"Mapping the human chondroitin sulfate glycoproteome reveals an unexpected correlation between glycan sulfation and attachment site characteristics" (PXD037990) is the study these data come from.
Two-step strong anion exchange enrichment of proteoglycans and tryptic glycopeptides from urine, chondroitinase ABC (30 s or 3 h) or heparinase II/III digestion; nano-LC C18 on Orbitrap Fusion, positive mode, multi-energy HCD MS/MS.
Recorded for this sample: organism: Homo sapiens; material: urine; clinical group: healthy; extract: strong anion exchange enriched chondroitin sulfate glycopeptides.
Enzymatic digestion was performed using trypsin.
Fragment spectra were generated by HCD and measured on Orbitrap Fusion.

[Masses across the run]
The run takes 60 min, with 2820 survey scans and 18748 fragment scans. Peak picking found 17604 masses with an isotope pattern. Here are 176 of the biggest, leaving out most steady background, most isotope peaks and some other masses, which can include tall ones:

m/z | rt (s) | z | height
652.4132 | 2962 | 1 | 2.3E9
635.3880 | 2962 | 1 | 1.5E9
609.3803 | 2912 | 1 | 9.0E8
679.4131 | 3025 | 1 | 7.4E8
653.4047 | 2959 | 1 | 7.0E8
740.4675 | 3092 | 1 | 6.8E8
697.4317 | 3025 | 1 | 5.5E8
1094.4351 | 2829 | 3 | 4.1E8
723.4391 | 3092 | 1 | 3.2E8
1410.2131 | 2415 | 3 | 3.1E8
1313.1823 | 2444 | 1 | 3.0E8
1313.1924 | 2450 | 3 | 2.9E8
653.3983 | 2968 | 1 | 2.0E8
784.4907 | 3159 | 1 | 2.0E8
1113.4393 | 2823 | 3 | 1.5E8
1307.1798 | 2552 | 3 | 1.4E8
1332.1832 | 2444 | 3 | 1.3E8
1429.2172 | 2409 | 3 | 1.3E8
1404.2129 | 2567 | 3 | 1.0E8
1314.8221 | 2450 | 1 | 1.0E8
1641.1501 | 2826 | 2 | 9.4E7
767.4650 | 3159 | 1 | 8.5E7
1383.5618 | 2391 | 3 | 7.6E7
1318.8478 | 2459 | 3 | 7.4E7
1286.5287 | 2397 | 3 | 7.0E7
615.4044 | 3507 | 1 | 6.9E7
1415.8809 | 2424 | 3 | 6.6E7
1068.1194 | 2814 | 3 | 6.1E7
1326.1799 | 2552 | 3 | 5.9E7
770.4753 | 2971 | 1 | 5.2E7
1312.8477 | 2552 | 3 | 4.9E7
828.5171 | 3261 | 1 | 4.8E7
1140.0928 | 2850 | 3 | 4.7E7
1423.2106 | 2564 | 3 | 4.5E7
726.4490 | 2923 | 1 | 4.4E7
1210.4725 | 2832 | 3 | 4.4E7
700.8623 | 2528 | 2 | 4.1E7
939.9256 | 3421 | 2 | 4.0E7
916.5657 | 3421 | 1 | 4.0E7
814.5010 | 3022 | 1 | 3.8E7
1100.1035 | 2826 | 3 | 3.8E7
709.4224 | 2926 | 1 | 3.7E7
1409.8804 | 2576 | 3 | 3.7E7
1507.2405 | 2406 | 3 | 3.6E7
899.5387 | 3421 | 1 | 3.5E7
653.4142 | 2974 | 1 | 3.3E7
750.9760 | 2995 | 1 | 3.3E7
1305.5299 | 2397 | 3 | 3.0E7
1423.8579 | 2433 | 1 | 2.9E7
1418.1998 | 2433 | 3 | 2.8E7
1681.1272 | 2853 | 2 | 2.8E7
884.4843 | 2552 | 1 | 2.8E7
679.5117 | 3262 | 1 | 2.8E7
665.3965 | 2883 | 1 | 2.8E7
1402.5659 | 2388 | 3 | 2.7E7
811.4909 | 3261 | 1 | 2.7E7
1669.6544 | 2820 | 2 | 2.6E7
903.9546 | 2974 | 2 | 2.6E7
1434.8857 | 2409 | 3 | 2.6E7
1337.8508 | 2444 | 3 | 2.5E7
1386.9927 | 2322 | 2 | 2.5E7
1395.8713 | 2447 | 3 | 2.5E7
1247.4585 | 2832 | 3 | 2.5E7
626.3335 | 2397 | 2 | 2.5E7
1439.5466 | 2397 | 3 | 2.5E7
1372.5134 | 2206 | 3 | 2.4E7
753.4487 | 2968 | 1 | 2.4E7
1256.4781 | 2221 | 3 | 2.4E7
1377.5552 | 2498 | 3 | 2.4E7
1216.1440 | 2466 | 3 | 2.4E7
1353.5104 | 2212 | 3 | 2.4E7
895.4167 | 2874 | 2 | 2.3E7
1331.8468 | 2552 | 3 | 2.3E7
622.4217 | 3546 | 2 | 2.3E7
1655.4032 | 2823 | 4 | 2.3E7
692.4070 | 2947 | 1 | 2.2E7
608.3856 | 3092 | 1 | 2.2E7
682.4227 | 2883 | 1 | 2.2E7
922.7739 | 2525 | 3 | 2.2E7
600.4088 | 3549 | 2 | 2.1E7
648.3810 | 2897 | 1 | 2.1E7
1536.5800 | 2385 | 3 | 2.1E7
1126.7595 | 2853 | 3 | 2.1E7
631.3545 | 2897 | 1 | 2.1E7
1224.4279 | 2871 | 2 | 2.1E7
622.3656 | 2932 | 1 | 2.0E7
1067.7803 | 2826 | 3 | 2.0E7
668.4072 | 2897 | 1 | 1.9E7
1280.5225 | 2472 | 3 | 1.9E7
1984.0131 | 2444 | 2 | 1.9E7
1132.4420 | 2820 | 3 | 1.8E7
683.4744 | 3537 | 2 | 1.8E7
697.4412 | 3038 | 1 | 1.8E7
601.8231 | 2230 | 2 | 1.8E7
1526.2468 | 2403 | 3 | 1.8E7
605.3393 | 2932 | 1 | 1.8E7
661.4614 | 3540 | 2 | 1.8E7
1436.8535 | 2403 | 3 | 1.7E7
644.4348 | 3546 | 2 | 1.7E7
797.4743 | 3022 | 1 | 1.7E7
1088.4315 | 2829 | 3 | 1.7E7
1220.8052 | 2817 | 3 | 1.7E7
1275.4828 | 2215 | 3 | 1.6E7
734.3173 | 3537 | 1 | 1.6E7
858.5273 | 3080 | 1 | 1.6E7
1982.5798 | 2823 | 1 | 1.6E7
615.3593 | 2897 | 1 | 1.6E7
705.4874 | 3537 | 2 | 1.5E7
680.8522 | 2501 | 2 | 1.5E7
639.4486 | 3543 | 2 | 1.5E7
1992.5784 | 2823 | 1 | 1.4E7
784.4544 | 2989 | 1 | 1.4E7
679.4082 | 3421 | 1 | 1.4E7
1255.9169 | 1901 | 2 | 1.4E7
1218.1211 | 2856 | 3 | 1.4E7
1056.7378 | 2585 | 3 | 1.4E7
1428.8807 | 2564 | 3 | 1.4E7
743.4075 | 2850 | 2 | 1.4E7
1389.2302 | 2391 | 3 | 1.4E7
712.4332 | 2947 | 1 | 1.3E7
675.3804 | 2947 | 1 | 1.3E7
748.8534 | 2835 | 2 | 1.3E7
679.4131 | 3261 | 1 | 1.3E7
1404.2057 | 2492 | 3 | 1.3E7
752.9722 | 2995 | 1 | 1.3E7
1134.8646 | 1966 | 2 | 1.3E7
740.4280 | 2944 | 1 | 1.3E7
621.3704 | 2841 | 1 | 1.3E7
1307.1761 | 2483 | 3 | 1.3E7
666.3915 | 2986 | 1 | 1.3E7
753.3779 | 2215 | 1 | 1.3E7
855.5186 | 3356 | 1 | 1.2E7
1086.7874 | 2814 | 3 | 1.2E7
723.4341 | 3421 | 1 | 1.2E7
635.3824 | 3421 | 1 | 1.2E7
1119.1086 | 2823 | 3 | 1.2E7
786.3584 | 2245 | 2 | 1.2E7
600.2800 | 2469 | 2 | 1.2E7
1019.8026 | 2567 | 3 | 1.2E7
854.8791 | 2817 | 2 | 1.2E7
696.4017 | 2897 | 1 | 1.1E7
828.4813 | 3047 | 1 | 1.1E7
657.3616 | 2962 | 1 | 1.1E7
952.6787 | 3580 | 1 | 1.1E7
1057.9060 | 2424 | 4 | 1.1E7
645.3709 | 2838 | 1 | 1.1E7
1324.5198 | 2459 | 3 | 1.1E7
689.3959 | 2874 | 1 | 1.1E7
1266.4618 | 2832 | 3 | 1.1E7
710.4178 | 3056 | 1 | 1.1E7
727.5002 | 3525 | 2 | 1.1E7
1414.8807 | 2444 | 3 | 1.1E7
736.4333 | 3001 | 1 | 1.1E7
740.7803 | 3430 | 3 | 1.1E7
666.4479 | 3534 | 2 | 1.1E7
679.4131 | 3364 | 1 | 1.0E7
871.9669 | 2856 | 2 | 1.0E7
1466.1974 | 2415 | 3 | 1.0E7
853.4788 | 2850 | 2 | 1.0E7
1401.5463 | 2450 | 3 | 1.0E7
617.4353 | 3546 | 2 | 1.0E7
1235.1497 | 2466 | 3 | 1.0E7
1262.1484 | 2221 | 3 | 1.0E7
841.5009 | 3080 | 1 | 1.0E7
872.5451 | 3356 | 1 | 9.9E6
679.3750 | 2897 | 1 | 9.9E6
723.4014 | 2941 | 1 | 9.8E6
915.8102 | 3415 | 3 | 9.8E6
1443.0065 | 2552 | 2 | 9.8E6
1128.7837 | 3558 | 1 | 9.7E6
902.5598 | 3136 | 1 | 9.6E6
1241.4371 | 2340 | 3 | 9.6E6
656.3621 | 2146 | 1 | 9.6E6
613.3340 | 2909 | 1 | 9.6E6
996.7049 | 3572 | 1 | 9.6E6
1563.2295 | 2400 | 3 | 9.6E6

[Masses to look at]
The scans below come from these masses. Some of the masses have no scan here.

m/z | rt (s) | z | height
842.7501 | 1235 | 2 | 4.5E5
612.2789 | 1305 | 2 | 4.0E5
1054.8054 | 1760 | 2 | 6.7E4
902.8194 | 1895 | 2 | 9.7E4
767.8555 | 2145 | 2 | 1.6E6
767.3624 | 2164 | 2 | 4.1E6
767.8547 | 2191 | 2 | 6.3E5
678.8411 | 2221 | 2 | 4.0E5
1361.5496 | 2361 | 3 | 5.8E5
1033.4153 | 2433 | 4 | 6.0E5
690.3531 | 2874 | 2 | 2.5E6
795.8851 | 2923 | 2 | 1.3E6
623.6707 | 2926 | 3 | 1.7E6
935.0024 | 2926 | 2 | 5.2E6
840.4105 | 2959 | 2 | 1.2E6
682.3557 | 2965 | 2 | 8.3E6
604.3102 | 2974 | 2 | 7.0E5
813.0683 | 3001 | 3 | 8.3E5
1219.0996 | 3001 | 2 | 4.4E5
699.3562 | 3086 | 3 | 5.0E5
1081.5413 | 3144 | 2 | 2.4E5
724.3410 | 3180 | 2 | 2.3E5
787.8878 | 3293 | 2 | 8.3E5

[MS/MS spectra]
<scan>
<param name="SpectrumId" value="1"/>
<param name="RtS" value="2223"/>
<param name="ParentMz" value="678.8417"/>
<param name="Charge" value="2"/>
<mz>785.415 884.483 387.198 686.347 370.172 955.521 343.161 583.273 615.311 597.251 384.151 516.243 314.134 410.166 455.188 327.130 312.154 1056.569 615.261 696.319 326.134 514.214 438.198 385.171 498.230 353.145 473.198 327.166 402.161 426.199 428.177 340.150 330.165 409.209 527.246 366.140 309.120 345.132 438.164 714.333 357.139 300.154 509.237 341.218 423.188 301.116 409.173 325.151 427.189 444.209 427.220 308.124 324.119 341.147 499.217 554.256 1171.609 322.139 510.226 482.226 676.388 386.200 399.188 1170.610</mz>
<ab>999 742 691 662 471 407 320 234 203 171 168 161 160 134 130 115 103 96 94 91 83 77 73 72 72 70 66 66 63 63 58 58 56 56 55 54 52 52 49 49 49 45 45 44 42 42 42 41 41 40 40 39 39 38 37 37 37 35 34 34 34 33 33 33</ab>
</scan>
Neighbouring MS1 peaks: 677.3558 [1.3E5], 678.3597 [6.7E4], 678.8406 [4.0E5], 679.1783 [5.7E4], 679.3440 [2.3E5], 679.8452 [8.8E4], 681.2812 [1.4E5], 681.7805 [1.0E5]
Explained peaks:
387.198	y3
516.243	y4
615.311	y5
686.347	y6
785.415	y7
884.483	y8
955.521	y9
1056.569	y10
1170.610	y11
301.116	b3
402.161	b4
473.198	b5
370.172	y3-NH3
498.230	y4-H2O
499.217	y4-NH3
384.151	b4-H2O
455.188	b5-H2O
554.256	b6-H2O
300.154	int AVE
341.218	int AVVA
1171.609	y11 M+1
Match: GENTAVVAVEPDR
Match probability: 99%

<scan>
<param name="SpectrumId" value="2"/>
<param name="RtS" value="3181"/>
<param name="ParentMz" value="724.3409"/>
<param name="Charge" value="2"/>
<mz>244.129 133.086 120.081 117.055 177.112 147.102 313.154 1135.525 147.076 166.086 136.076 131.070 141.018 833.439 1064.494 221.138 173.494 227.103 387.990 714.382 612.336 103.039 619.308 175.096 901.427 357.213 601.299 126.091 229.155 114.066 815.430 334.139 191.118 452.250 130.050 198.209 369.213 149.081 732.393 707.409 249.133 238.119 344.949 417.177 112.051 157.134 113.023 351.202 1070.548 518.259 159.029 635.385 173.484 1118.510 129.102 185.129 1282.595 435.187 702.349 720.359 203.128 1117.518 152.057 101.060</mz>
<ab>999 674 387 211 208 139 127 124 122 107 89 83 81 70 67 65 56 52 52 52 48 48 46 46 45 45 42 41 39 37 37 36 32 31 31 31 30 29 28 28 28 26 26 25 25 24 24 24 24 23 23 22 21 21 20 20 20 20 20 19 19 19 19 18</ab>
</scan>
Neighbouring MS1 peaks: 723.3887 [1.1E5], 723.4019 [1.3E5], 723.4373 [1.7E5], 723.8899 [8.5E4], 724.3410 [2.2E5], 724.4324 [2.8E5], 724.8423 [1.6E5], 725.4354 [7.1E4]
Explained peaks:
166.086	y1
313.154	y2
244.129	b2
357.213	b3
901.427	b8
1064.494	b9
1135.525	b10
1282.595	b11
227.103	b2-NH3
1117.518	b10-H2O
1118.510	b10-NH3
120.081	F immonium
136.076	Y immonium
Match: DKITQEEGYAFF
Match probability: 99%

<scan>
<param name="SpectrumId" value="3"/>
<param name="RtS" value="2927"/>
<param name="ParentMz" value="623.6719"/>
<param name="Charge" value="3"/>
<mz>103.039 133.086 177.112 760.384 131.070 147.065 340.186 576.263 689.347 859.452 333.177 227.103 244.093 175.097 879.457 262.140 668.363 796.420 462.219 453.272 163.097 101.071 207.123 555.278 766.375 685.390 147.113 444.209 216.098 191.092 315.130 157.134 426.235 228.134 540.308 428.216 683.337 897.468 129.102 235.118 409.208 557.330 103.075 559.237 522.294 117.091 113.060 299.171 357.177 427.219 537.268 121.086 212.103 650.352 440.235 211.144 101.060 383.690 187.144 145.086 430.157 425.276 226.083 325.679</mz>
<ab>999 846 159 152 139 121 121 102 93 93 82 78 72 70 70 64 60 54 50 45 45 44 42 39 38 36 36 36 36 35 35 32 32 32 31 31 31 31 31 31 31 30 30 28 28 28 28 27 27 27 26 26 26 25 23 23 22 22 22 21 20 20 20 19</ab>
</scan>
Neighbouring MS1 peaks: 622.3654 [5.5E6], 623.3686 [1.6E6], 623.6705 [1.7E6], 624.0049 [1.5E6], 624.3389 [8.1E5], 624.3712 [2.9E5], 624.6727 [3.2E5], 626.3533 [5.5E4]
Explained peaks:
147.113	y1
262.140	y2
333.177	y3
462.219	y4
576.263	y5
689.347	y6
760.384	y7
859.452	y8
211.144	b2
340.186	b3
453.272	b4
540.308	b5
668.363	b6
796.420	b7
897.468	b8
129.102	y1-H2O
444.209	y4-H2O
559.237	y5-NH3
522.294	b5-H2O
650.352	b6-H2O
879.457	b8-H2O
425.276	a4
299.171	int ALN
315.130	int NEA
357.177	int LNE
427.219	int PELS
428.216	int ALNE
430.157	int NEAD
555.278	int PELSQ
683.337	int PELSQQ
101.071	Q immonium
Match: IPELSQQTLVALNEADK
Match probability: 99%

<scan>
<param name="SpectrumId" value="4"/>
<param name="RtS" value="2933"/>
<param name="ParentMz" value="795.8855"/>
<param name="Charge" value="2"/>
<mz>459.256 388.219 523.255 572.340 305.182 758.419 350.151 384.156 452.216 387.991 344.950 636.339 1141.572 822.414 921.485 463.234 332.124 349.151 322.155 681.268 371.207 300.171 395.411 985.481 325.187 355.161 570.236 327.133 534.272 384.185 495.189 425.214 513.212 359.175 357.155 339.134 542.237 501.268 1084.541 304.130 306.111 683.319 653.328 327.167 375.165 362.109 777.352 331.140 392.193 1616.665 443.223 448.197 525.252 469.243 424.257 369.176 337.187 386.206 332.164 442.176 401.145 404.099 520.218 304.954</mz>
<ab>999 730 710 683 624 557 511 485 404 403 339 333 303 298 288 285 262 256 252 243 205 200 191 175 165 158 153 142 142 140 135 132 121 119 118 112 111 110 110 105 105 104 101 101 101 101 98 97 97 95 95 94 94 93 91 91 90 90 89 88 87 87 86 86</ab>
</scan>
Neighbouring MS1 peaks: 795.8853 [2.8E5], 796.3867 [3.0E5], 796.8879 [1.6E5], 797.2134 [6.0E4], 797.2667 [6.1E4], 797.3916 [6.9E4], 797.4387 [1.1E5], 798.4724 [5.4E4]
Explained peaks:
305.182	y3
452.216	y4
523.255	y5
636.339	y6
822.414	y7
985.481	y8
386.206	b4
443.223	b5
388.219	y4-CH4SO
459.256	y5-CH4SO
572.340	y6-CH4SO
758.419	y7-CH4SO
921.485	y8-CH4SO
1084.541	y9-CH4SO
1141.572	y10-CH4SO
369.176	b4-NH3
425.214	b5-H2O
306.111	int AM[Oxidation]S
332.164	int LAM[Oxidation]
349.151	int QGY
371.207	int WLA
384.156	int GYY
463.234	int YWL
513.212	int YYW
534.272	int YWLA
570.236	int GYYW
Match: SVAQGYYWLAM[Oxidation]SAK
Match probability: 99%

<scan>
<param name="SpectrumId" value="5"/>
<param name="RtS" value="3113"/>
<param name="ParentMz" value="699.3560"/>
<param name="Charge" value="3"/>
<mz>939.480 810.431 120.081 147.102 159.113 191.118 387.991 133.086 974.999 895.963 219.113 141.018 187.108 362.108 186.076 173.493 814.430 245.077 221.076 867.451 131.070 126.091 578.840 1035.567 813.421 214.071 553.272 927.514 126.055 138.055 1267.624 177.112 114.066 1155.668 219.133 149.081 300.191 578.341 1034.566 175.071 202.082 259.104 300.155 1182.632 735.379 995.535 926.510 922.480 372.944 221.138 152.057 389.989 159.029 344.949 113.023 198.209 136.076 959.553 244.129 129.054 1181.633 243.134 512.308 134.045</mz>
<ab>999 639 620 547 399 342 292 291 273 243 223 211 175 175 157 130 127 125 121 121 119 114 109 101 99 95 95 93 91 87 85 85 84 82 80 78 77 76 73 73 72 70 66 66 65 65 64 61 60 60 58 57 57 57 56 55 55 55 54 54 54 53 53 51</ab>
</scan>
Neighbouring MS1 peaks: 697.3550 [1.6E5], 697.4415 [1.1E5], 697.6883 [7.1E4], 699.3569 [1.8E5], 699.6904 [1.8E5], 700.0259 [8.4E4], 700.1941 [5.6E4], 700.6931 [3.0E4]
Explained peaks:
553.272	y4
813.421	y6
926.510	y7
1267.624	y10
810.431	y13^2
867.451	y14^2
895.963	y15^2
939.480	y16^2
974.999	y17^2
219.113	b2
191.118	a2
245.077	int ED
259.104	int SGN
120.081	F immonium
136.076	Y immonium
Match: FASGNPVRPEDIIFSYQR
Match probability: 99%

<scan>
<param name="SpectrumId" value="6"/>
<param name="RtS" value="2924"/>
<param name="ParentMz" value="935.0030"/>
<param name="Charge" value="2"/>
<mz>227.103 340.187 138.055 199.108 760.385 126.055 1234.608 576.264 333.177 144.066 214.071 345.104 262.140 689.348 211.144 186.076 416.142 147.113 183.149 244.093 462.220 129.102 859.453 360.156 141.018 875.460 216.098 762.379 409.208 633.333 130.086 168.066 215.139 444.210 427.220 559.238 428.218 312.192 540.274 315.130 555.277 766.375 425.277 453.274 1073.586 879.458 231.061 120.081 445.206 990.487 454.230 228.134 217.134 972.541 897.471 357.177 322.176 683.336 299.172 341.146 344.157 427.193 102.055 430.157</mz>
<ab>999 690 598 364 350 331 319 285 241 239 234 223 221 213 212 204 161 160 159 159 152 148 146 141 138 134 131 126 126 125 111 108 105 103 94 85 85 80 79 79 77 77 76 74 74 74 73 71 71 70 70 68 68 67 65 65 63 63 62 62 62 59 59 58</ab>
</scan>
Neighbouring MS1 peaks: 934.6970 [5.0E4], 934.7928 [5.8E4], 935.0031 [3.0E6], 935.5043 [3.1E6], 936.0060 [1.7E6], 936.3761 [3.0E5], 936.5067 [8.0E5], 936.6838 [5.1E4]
The same neutral mass as scan 3, in a different charge state and at about the same time. The peaks in common include that scan's y1, y2, y3, y4, y5, y6, y7 and y8.
Explained peaks:
147.113	y1
262.140	y2
333.177	y3
462.220	y4
576.264	y5
689.348	y6
760.385	y7
859.453	y8
972.541	y9
1073.586	y10
211.144	b2
340.187	b3
453.274	b4
897.471	b8
129.102	y1-H2O
130.086	y1-NH3
444.210	y4-H2O
559.238	y5-NH3
322.176	b3-H2O
879.458	b8-H2O
183.149	a2
312.192	a3
425.277	a4
299.172	int ALN
315.130	int NEA
344.157	int SQQ
357.177	int LNE
427.220	int PELS
428.218	int ALNE
430.157	int NEAD
445.206	int SQQT
555.277	int PELSQ
683.336	int PELSQQ
102.055	E immonium
Match: IPELSQQTLVALNEADK
Match probability: 99%

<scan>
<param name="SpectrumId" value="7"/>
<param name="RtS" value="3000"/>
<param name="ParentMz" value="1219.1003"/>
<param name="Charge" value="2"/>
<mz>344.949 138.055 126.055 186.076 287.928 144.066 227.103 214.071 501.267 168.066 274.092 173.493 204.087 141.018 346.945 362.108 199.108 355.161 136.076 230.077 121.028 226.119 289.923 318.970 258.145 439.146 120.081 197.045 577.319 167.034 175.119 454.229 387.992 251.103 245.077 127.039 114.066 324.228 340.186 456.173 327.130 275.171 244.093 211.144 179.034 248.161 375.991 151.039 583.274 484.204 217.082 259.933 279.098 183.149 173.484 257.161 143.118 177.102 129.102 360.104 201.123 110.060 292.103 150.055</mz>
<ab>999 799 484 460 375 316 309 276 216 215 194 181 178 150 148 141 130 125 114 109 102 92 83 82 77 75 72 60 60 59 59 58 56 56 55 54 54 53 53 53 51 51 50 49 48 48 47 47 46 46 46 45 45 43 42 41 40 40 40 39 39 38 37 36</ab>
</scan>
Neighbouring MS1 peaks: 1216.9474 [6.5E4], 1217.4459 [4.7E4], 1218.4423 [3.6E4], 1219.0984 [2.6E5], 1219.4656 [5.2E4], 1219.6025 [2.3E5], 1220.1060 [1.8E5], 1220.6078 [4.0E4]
Explained peaks:
275.171	y2
501.267	y4
230.077	b2
327.130	b3
456.173	b4
129.102	y1-H2O
257.161	y2-H2O
258.145	y2-NH3
439.146	b4-NH3
Match: DNPEINEPILVESWQATPEQK
Match probability: 90%

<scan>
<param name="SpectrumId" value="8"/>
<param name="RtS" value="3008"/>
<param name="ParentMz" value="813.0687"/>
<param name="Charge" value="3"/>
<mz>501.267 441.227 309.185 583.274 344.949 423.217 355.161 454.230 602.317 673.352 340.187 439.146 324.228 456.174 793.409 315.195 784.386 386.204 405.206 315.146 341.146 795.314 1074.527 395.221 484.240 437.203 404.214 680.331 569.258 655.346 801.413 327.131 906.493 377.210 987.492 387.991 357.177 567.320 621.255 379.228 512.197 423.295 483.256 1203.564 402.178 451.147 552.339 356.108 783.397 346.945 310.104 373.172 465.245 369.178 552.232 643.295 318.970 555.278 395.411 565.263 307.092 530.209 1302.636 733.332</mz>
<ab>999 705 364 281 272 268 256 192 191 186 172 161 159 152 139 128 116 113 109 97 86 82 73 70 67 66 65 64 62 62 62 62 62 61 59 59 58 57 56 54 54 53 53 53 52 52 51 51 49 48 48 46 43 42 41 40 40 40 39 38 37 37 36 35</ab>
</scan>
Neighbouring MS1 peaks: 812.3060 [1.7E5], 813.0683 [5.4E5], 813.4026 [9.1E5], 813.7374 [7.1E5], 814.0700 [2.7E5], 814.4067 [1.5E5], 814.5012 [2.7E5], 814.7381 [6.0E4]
Same neutral mass as scan 7, at another charge and at about the same time. Shared peaks include scan 7's b3, b4 and y4.
Explained peaks:
404.214	y3
501.267	y4
602.317	y5
673.352	y6
801.413	y7
987.492	y8
1074.527	y9
1203.564	y10
1302.636	y11
327.131	b3
456.174	b4
569.258	b5
386.204	y3-H2O
483.256	y4-H2O
484.240	y4-NH3
655.346	y6-H2O
783.397	y7-H2O
784.386	y7-NH3
310.104	b3-NH3
439.146	b4-NH3
552.232	b5-NH3
795.314	b7-NH3
324.228	int PIL
340.187	int PEI
341.146	int NPE
355.161	int PEQ
357.177	int EIN
402.178	int SWQ
423.295	int PILV
454.230	int NPEI
552.339	int PILVE
583.274	int PEINE
680.331	int PEINEP
Match: DNPEINEPILVESWQATPEQK
Match probability: 99%

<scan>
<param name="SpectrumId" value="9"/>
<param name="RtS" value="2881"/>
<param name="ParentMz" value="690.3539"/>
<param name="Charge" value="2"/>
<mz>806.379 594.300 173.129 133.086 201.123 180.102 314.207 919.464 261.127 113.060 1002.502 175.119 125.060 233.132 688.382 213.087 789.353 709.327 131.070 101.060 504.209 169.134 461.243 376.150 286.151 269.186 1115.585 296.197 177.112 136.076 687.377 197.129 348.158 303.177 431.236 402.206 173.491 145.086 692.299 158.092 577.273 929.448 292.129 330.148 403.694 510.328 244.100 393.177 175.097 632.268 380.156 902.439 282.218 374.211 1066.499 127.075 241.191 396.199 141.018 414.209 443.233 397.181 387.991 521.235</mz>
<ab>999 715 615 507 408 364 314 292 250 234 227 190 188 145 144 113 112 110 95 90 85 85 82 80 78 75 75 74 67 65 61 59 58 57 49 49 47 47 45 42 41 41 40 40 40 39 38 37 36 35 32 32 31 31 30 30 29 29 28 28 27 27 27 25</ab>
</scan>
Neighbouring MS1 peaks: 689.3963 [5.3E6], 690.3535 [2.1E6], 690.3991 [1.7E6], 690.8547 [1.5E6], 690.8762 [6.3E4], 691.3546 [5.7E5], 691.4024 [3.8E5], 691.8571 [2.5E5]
Explained peaks:
175.119	y1
303.177	y2
431.236	y3
594.300	y4
709.327	y5
806.379	y6
403.694	y6^2
919.464	y7
1066.499	y8
201.123	b2
314.207	b3
461.243	b4
158.092	y1-NH3
286.151	y2-NH3
414.209	y3-NH3
577.273	y4-NH3
692.299	y5-NH3
789.353	y6-NH3
902.439	y7-NH3
1002.502	y8-CH4SO
1115.585	y9-CH4SO
296.197	b3-H2O
443.233	b4-H2O
510.328	b5-CH4SO
173.129	a2
213.087	int PD
233.132	int LM[Oxidation]-CO
261.127	int LM[Oxidation]
292.129	int YQ
374.211	int LLM[Oxidation]
376.150	int PDY
504.209	int PDYQ
632.268	int PDYQQ
136.076	Y immonium
Match: SLLM[Oxidation]LPDYQQR
Match probability: 99%

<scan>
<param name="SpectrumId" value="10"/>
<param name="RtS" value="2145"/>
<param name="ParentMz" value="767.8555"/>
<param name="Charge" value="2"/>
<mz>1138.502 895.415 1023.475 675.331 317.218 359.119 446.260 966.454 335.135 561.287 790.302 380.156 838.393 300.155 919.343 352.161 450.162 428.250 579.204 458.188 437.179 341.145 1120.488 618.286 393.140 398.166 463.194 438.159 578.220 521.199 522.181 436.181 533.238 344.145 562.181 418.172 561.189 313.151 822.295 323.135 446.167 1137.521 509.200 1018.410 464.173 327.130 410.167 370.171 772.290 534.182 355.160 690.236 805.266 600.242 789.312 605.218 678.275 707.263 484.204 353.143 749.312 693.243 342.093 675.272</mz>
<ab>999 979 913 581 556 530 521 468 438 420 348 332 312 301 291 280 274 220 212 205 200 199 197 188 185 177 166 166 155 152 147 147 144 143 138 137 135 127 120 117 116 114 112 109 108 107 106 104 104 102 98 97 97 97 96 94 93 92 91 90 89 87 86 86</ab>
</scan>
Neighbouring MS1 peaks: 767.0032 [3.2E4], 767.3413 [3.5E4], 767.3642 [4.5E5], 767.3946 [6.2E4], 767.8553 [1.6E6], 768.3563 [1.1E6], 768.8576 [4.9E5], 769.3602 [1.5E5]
Explained peaks:
317.218	y3
446.260	y4
561.287	y5
675.331	y6
838.393	y7
895.415	y8
966.454	y9
1023.475	y10
1138.502	y11
618.286	y12^2
300.155	b3
428.250	y4-H2O
1120.488	y11-H2O
327.130	int GPN[Deamidated]G
335.135	int GYN
341.145	int PN[Deamidated]GA
344.145	int DEV
359.119	int NDE
393.140	int YND
398.166	int PN[Deamidated]GAG
450.162	int GYND
458.188	int NDEV
522.181	int YNDE
Match: LEGPN[Deamidated]GAGYNDEVAK
Match probability: 95%

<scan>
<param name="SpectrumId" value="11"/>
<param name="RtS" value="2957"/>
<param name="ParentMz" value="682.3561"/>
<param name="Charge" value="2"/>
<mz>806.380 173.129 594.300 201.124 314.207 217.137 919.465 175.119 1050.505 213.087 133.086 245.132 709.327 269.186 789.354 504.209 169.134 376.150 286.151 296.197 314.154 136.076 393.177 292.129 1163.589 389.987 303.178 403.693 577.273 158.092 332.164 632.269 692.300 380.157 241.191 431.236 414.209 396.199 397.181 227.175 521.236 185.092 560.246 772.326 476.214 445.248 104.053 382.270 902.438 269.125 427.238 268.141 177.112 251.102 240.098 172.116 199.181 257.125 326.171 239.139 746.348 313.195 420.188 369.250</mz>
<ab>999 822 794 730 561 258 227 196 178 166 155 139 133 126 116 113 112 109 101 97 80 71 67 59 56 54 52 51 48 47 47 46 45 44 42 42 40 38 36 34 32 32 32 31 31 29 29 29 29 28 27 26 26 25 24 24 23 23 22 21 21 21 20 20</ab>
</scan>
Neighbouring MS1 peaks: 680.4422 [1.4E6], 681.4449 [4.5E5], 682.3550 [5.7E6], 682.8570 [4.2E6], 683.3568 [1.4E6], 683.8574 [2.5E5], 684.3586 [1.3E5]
Relative to scan 9, the neutral mass is about 16.00 Da lighter. Shared peaks include that scan's y1, y2, y3, y4, y5, y6, y6^2 and y7. Moved by the same mass: that scan's b4 to 445.248, y8 to 1050.505.
Explained peaks:
175.119	y1
303.178	y2
431.236	y3
594.300	y4
709.327	y5
806.380	y6
403.693	y6^2
919.465	y7
1050.505	y8
1163.589	y9
201.124	b2
314.207	b3
445.248	b4
158.092	y1-NH3
286.151	y2-NH3
414.209	y3-NH3
577.273	y4-NH3
692.300	y5-NH3
789.354	y6-NH3
902.438	y7-NH3
296.197	b3-H2O
427.238	b4-H2O
173.129	a2
185.092	int PD-CO
199.181	int LL-CO
213.087	int PD
217.137	int LM-CO
227.175	int LL
245.132	int LM
257.125	int QQ
292.129	int YQ
326.171	int LPD
376.150	int PDY
420.188	int YQQ
504.209	int PDYQ
632.269	int PDYQQ
104.053	M immonium
136.076	Y immonium
Match: SLLMLPDYQQR
Match probability: 99%

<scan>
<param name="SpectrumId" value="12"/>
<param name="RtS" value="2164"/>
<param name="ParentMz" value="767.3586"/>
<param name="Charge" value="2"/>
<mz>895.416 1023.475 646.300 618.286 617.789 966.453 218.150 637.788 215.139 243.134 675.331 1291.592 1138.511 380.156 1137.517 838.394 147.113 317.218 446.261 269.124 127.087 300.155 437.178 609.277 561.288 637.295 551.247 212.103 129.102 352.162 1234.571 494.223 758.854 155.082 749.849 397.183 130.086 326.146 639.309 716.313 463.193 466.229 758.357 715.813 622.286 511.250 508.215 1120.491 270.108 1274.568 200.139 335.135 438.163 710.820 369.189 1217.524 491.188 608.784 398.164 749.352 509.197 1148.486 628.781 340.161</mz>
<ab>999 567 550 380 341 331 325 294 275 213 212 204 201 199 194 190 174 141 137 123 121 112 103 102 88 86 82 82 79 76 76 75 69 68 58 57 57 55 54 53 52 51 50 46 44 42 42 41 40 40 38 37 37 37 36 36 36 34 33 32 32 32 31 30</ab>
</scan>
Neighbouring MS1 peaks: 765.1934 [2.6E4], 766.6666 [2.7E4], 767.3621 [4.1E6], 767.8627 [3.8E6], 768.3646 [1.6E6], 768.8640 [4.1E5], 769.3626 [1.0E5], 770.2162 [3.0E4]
Against scan 10, this peptide measures about 0.99 Da lighter. Recurring here: that scan's y3, y4, y5, y6, y7, y8, y9 and y10. Moved by the same mass, divided by the ion's charge: scan 10's y11 to 1137.517, y12^2 to 617.789.
Explained peaks:
147.113	y1
218.150	y2
317.218	y3
446.261	y4
561.288	y5
675.331	y6
838.394	y7
895.416	y8
966.453	y9
1023.475	y10
1137.517	y11
1234.571	y12
617.789	y12^2
1291.592	y13
646.300	y13^2
710.820	y14^2
243.134	b2
300.155	b3
511.250	b5
639.309	b7
129.102	y1-H2O
130.086	y1-NH3
200.139	y2-H2O
1120.491	y11-NH3
608.784	y12-H2O^2
609.277	y12-NH3^2
1274.568	y13-NH3
637.295	y13-H2O^2
637.788	y13-NH3^2
494.223	b5-NH3
551.247	b6-NH3
622.286	b7-NH3
215.139	a2
758.357	precursor-H2O^2
758.854	precursor-NH3^2
127.087	int GP-CO
155.082	int GP
212.103	int PN
269.124	int GPN
326.146	int GPNG
335.135	int GYN
340.161	int PNGA
397.183	int PNGAG
398.164	int EGPN
618.286	y12^2 M+1
1138.511	y11 M+1
Match: LEGPNGAGYNDEVAK
Match probability: 90%

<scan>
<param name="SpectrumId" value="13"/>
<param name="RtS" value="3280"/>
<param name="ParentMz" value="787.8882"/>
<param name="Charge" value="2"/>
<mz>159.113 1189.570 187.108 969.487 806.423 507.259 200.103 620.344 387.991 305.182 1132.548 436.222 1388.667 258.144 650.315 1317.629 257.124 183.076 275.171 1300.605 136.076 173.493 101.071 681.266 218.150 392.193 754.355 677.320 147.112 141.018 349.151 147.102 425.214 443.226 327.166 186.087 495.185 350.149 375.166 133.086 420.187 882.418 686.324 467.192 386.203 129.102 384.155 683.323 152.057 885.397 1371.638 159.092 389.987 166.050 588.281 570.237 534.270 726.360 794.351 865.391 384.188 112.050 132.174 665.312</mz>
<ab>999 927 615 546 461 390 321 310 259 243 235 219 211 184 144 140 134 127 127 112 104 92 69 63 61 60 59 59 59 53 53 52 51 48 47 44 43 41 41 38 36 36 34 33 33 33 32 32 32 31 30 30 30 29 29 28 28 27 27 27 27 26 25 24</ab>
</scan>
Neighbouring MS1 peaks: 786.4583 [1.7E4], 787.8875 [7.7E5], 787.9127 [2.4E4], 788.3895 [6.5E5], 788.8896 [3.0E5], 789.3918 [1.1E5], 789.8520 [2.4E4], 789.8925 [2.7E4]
Compared with scan 4, the neutral mass is about 15.99 Da lighter. Recurring here: that scan's b4, b5 and y3. Moved by the same mass: that scan's y4 to 436.222, y5 to 507.259, y6 to 620.344, y7 to 806.423, y8 to 969.487.
Explained peaks:
147.112	y1
218.150	y2
305.182	y3
436.222	y4
507.259	y5
620.344	y6
806.423	y7
969.487	y8
1132.548	y9
1189.570	y10
1317.629	y11
1388.667	y12
187.108	b2
258.144	b3
386.203	b4
443.226	b5
129.102	y1-H2O
1300.605	y11-NH3
650.315	y11-H2O^2
1371.638	y12-NH3
686.324	y12-NH3^2
425.214	b5-H2O
588.281	b6-H2O
159.113	a2
186.087	int QG
200.103	int AQ
257.124	int AQG
349.151	int QGY
350.149	int YW
384.155	int GYY
420.187	int AQGY
534.270	int YWLA
570.237	int GYYW
101.071	Q immonium
136.076	Y immonium
159.092	W immonium
Match: SVAQGYYWLAMSAK
Match probability: 99%

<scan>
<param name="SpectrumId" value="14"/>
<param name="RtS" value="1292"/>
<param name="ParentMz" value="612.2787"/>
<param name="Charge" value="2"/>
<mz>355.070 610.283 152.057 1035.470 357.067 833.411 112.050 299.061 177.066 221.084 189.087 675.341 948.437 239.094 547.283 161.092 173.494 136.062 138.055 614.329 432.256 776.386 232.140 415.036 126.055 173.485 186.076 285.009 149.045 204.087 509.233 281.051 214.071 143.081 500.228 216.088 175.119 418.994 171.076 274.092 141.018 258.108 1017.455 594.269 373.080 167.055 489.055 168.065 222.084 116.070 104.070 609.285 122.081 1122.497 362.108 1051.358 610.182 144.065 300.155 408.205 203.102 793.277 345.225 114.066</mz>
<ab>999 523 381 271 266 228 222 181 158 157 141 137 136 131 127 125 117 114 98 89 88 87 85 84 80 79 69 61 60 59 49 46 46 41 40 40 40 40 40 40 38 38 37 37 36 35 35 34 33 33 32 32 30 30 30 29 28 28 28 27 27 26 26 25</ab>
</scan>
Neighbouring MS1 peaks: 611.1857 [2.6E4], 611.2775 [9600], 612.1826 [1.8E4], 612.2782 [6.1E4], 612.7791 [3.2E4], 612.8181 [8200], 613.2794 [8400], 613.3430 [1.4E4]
Explained peaks:
175.119	y1
232.140	y2
345.225	y3
432.256	y4
547.283	y5
675.341	y6
776.386	y7
833.411	y8
948.437	y9
1035.470	y10
1122.497	y11
189.087	b2
408.205	y8-H2O^2
1017.455	y10-H2O
509.233	y10-H2O^2
171.076	b2-H2O
258.108	b3-H2O
161.092	a2
Match: TSSDGTQDSIGR
Match probability: 99%

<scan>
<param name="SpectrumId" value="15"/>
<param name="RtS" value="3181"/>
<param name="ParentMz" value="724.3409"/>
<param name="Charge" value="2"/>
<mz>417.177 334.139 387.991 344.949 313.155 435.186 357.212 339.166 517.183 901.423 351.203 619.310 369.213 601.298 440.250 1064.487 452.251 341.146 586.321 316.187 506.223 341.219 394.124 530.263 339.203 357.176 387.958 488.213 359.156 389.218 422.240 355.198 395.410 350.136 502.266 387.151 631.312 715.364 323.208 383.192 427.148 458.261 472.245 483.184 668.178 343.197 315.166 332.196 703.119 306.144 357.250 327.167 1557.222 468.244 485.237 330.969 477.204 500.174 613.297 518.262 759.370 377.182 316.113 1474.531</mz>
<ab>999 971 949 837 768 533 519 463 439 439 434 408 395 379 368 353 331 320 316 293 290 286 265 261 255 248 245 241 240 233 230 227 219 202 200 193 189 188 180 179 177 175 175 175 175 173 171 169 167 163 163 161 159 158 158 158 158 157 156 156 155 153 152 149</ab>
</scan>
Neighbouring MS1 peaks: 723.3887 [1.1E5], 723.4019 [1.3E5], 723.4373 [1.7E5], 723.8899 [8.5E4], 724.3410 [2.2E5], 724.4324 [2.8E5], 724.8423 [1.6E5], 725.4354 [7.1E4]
The same precursor as scan 2 and at about the same time. Shared peaks include that scan's b3, b8, b9 and y2.
Explained peaks:
313.155	y2
357.212	b3
458.261	b4
586.321	b5
715.364	b6
901.423	b8
1064.487	b9
339.203	b3-H2O
440.250	b4-H2O
Match: DKITQEEGYAFF
Match probability: 99%

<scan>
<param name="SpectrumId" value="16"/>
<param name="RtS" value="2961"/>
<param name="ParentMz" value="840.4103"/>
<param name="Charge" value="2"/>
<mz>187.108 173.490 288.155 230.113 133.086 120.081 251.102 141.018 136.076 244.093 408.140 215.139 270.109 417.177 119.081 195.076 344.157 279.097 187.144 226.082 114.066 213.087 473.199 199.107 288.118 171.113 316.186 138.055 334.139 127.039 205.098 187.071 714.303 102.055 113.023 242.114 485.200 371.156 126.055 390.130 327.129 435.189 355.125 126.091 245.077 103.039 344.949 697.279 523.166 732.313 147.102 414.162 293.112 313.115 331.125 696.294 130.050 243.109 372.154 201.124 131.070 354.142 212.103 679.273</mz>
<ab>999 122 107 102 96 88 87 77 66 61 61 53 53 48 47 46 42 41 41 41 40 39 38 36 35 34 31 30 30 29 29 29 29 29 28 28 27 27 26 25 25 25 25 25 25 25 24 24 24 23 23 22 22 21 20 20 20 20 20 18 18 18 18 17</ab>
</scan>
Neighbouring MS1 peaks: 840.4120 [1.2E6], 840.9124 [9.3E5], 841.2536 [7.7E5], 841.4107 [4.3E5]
Explained peaks:
187.108	y2
288.155	y3
230.113	b2
344.157	b3
473.199	b4
732.313	b7
212.103	b2-H2O
213.087	b2-NH3
327.129	b3-NH3
714.303	b7-H2O
171.113	int TP-CO
187.071	int GE
187.144	int TI-CO
199.107	int TP
205.098	int FG
215.139	int TI
226.082	int NE-H2O
243.109	int QN
244.093	int NE
270.109	int GET-H2O
288.118	int GET
313.115	int NES-H2O
316.186	int TIT
331.125	int NES
334.139	int FGE
354.142	int QNE-H2O
372.154	int QNE
435.189	int FGET
102.055	E immonium
120.081	F immonium
Match: TQNESTAIFGETITPA
Match probability: 75%

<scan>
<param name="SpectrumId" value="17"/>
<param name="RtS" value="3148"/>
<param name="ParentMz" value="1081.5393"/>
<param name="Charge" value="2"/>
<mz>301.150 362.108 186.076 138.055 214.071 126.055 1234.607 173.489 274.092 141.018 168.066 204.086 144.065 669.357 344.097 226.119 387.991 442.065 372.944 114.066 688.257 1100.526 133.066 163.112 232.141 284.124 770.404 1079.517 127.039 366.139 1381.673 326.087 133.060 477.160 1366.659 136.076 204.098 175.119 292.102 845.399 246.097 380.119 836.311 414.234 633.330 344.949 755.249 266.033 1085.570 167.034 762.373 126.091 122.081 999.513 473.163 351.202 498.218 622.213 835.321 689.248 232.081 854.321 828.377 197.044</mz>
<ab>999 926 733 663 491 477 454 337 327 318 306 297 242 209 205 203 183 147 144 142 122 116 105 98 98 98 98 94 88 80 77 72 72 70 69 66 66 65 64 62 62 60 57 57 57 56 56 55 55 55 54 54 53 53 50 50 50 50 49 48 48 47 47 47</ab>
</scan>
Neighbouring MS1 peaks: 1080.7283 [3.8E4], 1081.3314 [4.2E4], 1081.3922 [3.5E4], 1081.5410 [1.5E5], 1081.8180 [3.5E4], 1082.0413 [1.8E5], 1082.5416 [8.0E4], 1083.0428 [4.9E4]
Explained peaks:
204.098	y2
301.150	y3
414.234	y4
669.357	y7
770.404	y8
845.399	b8
284.124	y3-NH3
828.377	b8-NH3
Match: TQNESTAIFGETITPASLPQG
Match probability: 80%

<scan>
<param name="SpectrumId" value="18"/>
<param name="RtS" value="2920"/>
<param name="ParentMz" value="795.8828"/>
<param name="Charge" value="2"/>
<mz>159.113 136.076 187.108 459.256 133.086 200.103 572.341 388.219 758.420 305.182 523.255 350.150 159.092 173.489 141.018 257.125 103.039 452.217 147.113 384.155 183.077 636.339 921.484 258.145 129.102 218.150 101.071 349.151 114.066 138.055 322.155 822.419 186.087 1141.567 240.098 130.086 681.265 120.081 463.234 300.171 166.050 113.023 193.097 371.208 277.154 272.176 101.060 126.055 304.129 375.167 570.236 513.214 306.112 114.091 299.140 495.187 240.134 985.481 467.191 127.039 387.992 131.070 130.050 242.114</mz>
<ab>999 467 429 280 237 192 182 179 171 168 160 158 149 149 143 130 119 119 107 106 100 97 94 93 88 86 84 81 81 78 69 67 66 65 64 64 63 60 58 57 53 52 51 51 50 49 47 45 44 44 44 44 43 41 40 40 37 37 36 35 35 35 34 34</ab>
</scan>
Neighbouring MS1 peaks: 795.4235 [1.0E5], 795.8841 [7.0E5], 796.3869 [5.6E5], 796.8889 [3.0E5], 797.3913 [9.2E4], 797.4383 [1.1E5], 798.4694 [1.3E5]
Same precursor as scan 4 and at about the same time. Recurring here: scan 4's y3, y4, y5, y6, y7 and y8.
Explained peaks:
147.113	y1
218.150	y2
305.182	y3
452.217	y4
523.255	y5
636.339	y6
822.419	y7
985.481	y8
187.108	b2
258.145	b3
129.102	y1-H2O
130.086	y1-NH3
388.219	y4-CH4SO
459.256	y5-CH4SO
572.341	y6-CH4SO
758.420	y7-CH4SO
921.484	y8-CH4SO
1141.567	y10-CH4SO
240.134	b3-H2O
159.113	a2
186.087	int QG
200.103	int AQ
257.125	int AQG
272.176	int WL-CO
300.171	int WL
306.112	int AM[Oxidation]S
322.155	int YW-CO
349.151	int QGY
350.150	int YW
371.208	int WLA
384.155	int GYY
463.234	int YWL
513.214	int YYW
570.236	int GYYW
101.071	Q immonium
136.076	Y immonium
159.092	W immonium
Match: SVAQGYYWLAM[Oxidation]SAK
Match probability: 99%

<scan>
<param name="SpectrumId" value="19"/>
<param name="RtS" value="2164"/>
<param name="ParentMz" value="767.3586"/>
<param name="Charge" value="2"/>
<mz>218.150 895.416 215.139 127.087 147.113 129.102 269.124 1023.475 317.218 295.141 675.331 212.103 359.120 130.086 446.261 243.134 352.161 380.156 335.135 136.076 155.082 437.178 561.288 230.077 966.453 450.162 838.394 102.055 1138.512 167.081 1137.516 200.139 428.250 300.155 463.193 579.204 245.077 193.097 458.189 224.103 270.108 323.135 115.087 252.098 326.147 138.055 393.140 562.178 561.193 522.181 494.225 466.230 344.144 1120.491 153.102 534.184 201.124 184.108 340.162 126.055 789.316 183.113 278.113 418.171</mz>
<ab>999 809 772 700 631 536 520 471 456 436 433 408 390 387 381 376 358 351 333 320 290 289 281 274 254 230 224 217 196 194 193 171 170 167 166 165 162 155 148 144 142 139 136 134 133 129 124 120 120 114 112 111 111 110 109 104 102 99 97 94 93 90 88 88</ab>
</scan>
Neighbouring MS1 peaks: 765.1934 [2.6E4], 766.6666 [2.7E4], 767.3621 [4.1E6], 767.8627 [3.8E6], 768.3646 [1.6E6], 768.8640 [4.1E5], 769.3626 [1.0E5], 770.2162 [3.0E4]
The same precursor as scan 12 and at about the same time. Recurring here: that scan's y4, y5, y6, y7, y8, y9, y10 and y11.
Explained peaks:
147.113	y1
218.150	y2
317.218	y3
446.261	y4
561.288	y5
675.331	y6
838.394	y7
895.416	y8
966.453	y9
1023.475	y10
1137.516	y11
243.134	b2
300.155	b3
129.102	y1-H2O
130.086	y1-NH3
200.139	y2-H2O
201.124	y2-NH3
428.250	y4-H2O
1120.491	y11-NH3
494.225	b5-NH3
215.139	a2
127.087	int GP-CO
155.082	int GP
184.108	int PN-CO
212.103	int PN
230.077	int ND
245.077	int DE
269.124	int GPN
278.113	int YN
326.147	int GPNG
335.135	int GYN
340.162	int PNGA
344.144	int DEV
359.120	int NDE
393.140	int YND
450.162	int GYND
458.189	int NDEV
522.181	int YNDE
102.055	E immonium
136.076	Y immonium
1138.512	y11 M+1
Match: LEGPNGAGYNDEVAK
Match probability: 90%

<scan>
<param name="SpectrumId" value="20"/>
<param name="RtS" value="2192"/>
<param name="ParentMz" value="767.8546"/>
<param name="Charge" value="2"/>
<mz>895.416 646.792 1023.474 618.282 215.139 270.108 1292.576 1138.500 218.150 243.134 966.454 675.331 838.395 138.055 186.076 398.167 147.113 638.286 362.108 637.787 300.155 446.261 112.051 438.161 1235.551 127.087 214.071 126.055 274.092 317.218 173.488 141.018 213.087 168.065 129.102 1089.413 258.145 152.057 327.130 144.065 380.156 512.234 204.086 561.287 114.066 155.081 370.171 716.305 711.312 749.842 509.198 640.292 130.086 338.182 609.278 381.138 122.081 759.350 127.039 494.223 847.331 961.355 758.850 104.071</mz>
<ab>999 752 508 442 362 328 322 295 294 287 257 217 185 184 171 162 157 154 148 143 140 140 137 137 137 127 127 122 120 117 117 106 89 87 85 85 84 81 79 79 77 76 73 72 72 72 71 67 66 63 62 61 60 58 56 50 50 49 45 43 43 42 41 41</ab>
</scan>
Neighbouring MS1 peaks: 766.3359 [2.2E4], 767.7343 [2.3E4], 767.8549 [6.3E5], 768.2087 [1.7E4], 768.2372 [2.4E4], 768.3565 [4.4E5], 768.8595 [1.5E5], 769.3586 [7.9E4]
The same precursor as scan 10. The peaks in common include scan 10's y5, y6, y7, y8, y9, y10, y11 and y12^2.
Explained peaks:
147.113	y1
218.150	y2
317.218	y3
446.261	y4
561.287	y5
675.331	y6
838.395	y7
895.416	y8
966.454	y9
1023.474	y10
1138.500	y11
1235.551	y12
618.282	y12^2
1292.576	y13
646.792	y13^2
711.312	y14^2
243.134	b2
300.155	b3
512.234	b5
640.292	b7
129.102	y1-H2O
130.086	y1-NH3
609.278	y12-H2O^2
637.787	y13-H2O^2
494.223	b5-H2O
215.139	a2
758.850	precursor-H2O^2
127.087	int GP-CO
155.081	int GP
213.087	int PN[Deamidated]
270.108	int GPN[Deamidated]
327.130	int GPN[Deamidated]G
398.167	int PN[Deamidated]GAG
638.286	y13-H2O^2 M+1
759.350	precursor-H2O^2 M+1
Match: LEGPN[Deamidated]GAGYNDEVAK
Match probability: 99%

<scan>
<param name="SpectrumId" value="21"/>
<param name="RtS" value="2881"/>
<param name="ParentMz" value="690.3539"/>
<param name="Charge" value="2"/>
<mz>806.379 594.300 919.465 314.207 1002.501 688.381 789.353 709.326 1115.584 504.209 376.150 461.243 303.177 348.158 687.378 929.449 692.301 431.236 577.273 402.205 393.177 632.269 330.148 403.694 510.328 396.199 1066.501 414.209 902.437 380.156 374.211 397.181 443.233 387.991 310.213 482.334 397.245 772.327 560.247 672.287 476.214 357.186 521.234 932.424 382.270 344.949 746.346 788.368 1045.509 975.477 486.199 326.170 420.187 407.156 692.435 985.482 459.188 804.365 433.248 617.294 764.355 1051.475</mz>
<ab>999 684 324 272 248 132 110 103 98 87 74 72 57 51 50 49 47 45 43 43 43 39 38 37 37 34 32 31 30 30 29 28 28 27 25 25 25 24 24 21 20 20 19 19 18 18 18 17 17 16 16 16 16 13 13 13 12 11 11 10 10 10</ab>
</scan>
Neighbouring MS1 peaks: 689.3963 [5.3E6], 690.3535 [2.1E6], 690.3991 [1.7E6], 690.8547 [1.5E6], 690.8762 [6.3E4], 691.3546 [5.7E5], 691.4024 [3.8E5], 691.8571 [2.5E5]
Same precursor as scan 9 and at about the same time. Recurring here: scan 9's y2, y3, y4, y5, y6, y6^2, y7 and y8.
Explained peaks:
303.177	y2
431.236	y3
594.300	y4
709.326	y5
806.379	y6
403.694	y6^2
919.465	y7
1066.501	y8
314.207	b3
461.243	b4
414.209	y3-NH3
577.273	y4-NH3
692.301	y5-NH3
788.368	y6-H2O
789.353	y6-NH3
902.437	y7-NH3
1002.501	y8-CH4SO
1115.584	y9-CH4SO
397.245	b4-CH4SO
443.233	b4-H2O
510.328	b5-CH4SO
433.248	a4
326.170	int LPD
374.211	int LLM[Oxidation]
376.150	int PDY
407.156	int DYQ
420.187	int YQQ
504.209	int PDYQ
632.269	int PDYQQ
Match: SLLM[Oxidation]LPDYQQR
Match probability: 99%

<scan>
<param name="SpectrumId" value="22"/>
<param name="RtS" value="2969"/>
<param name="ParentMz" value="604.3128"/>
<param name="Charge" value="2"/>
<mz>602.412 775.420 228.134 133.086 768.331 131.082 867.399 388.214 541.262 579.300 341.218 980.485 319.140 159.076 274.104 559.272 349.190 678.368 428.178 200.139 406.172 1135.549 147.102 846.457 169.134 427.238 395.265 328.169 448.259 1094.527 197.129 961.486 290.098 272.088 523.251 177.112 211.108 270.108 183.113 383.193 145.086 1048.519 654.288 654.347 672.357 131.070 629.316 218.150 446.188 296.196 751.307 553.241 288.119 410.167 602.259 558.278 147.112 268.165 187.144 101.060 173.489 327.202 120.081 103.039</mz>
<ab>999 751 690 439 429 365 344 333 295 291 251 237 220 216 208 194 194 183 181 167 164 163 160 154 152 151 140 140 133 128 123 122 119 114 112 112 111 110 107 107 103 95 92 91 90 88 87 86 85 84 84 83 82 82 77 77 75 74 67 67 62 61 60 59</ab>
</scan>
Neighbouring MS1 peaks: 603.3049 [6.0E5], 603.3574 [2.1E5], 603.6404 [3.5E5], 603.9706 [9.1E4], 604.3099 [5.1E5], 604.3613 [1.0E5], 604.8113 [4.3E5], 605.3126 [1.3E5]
Explained peaks:
319.140	y2
406.172	y3
553.241	y4
654.288	y5
768.331	y6
867.399	y7
980.485	y8
1094.527	y9
228.134	b2
341.218	b3
751.307	y6-NH3
211.108	b2-NH3
200.139	a2
327.202	int NLV
120.081	F immonium
Match: INLVNTFSHY
Match probability: 90%

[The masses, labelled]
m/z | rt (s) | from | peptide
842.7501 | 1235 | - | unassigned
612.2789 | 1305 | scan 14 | TSSDGTQDSIGR
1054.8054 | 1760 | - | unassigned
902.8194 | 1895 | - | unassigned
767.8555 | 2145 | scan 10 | LEGPN[Deamidated]GAGYNDEVAK
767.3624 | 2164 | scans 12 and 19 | LEGPNGAGYNDEVAK
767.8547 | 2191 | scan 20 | LEGPN[Deamidated]GAGYNDEVAK
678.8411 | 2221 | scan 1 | GENTAVVAVEPDR
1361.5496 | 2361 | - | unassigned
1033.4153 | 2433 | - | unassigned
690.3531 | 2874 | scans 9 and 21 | SLLM[Oxidation]LPDYQQR
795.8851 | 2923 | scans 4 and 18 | SVAQGYYWLAM[Oxidation]SAK
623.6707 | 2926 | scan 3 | IPELSQQTLVALNEADK
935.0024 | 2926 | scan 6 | IPELSQQTLVALNEADK
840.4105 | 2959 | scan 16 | TQNESTAIFGETITPA (uncertain)
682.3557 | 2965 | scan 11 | SLLMLPDYQQR
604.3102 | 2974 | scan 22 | INLVNTFSHY
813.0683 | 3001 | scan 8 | DNPEINEPILVESWQATPEQK
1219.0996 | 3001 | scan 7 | DNPEINEPILVESWQATPEQK
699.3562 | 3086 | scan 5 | FASGNPVRPEDIIFSYQR
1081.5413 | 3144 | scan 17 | TQNESTAIFGETITPASLPQG (uncertain)
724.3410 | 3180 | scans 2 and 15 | DKITQEEGYAFF
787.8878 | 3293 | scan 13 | SVAQGYYWLAMSAK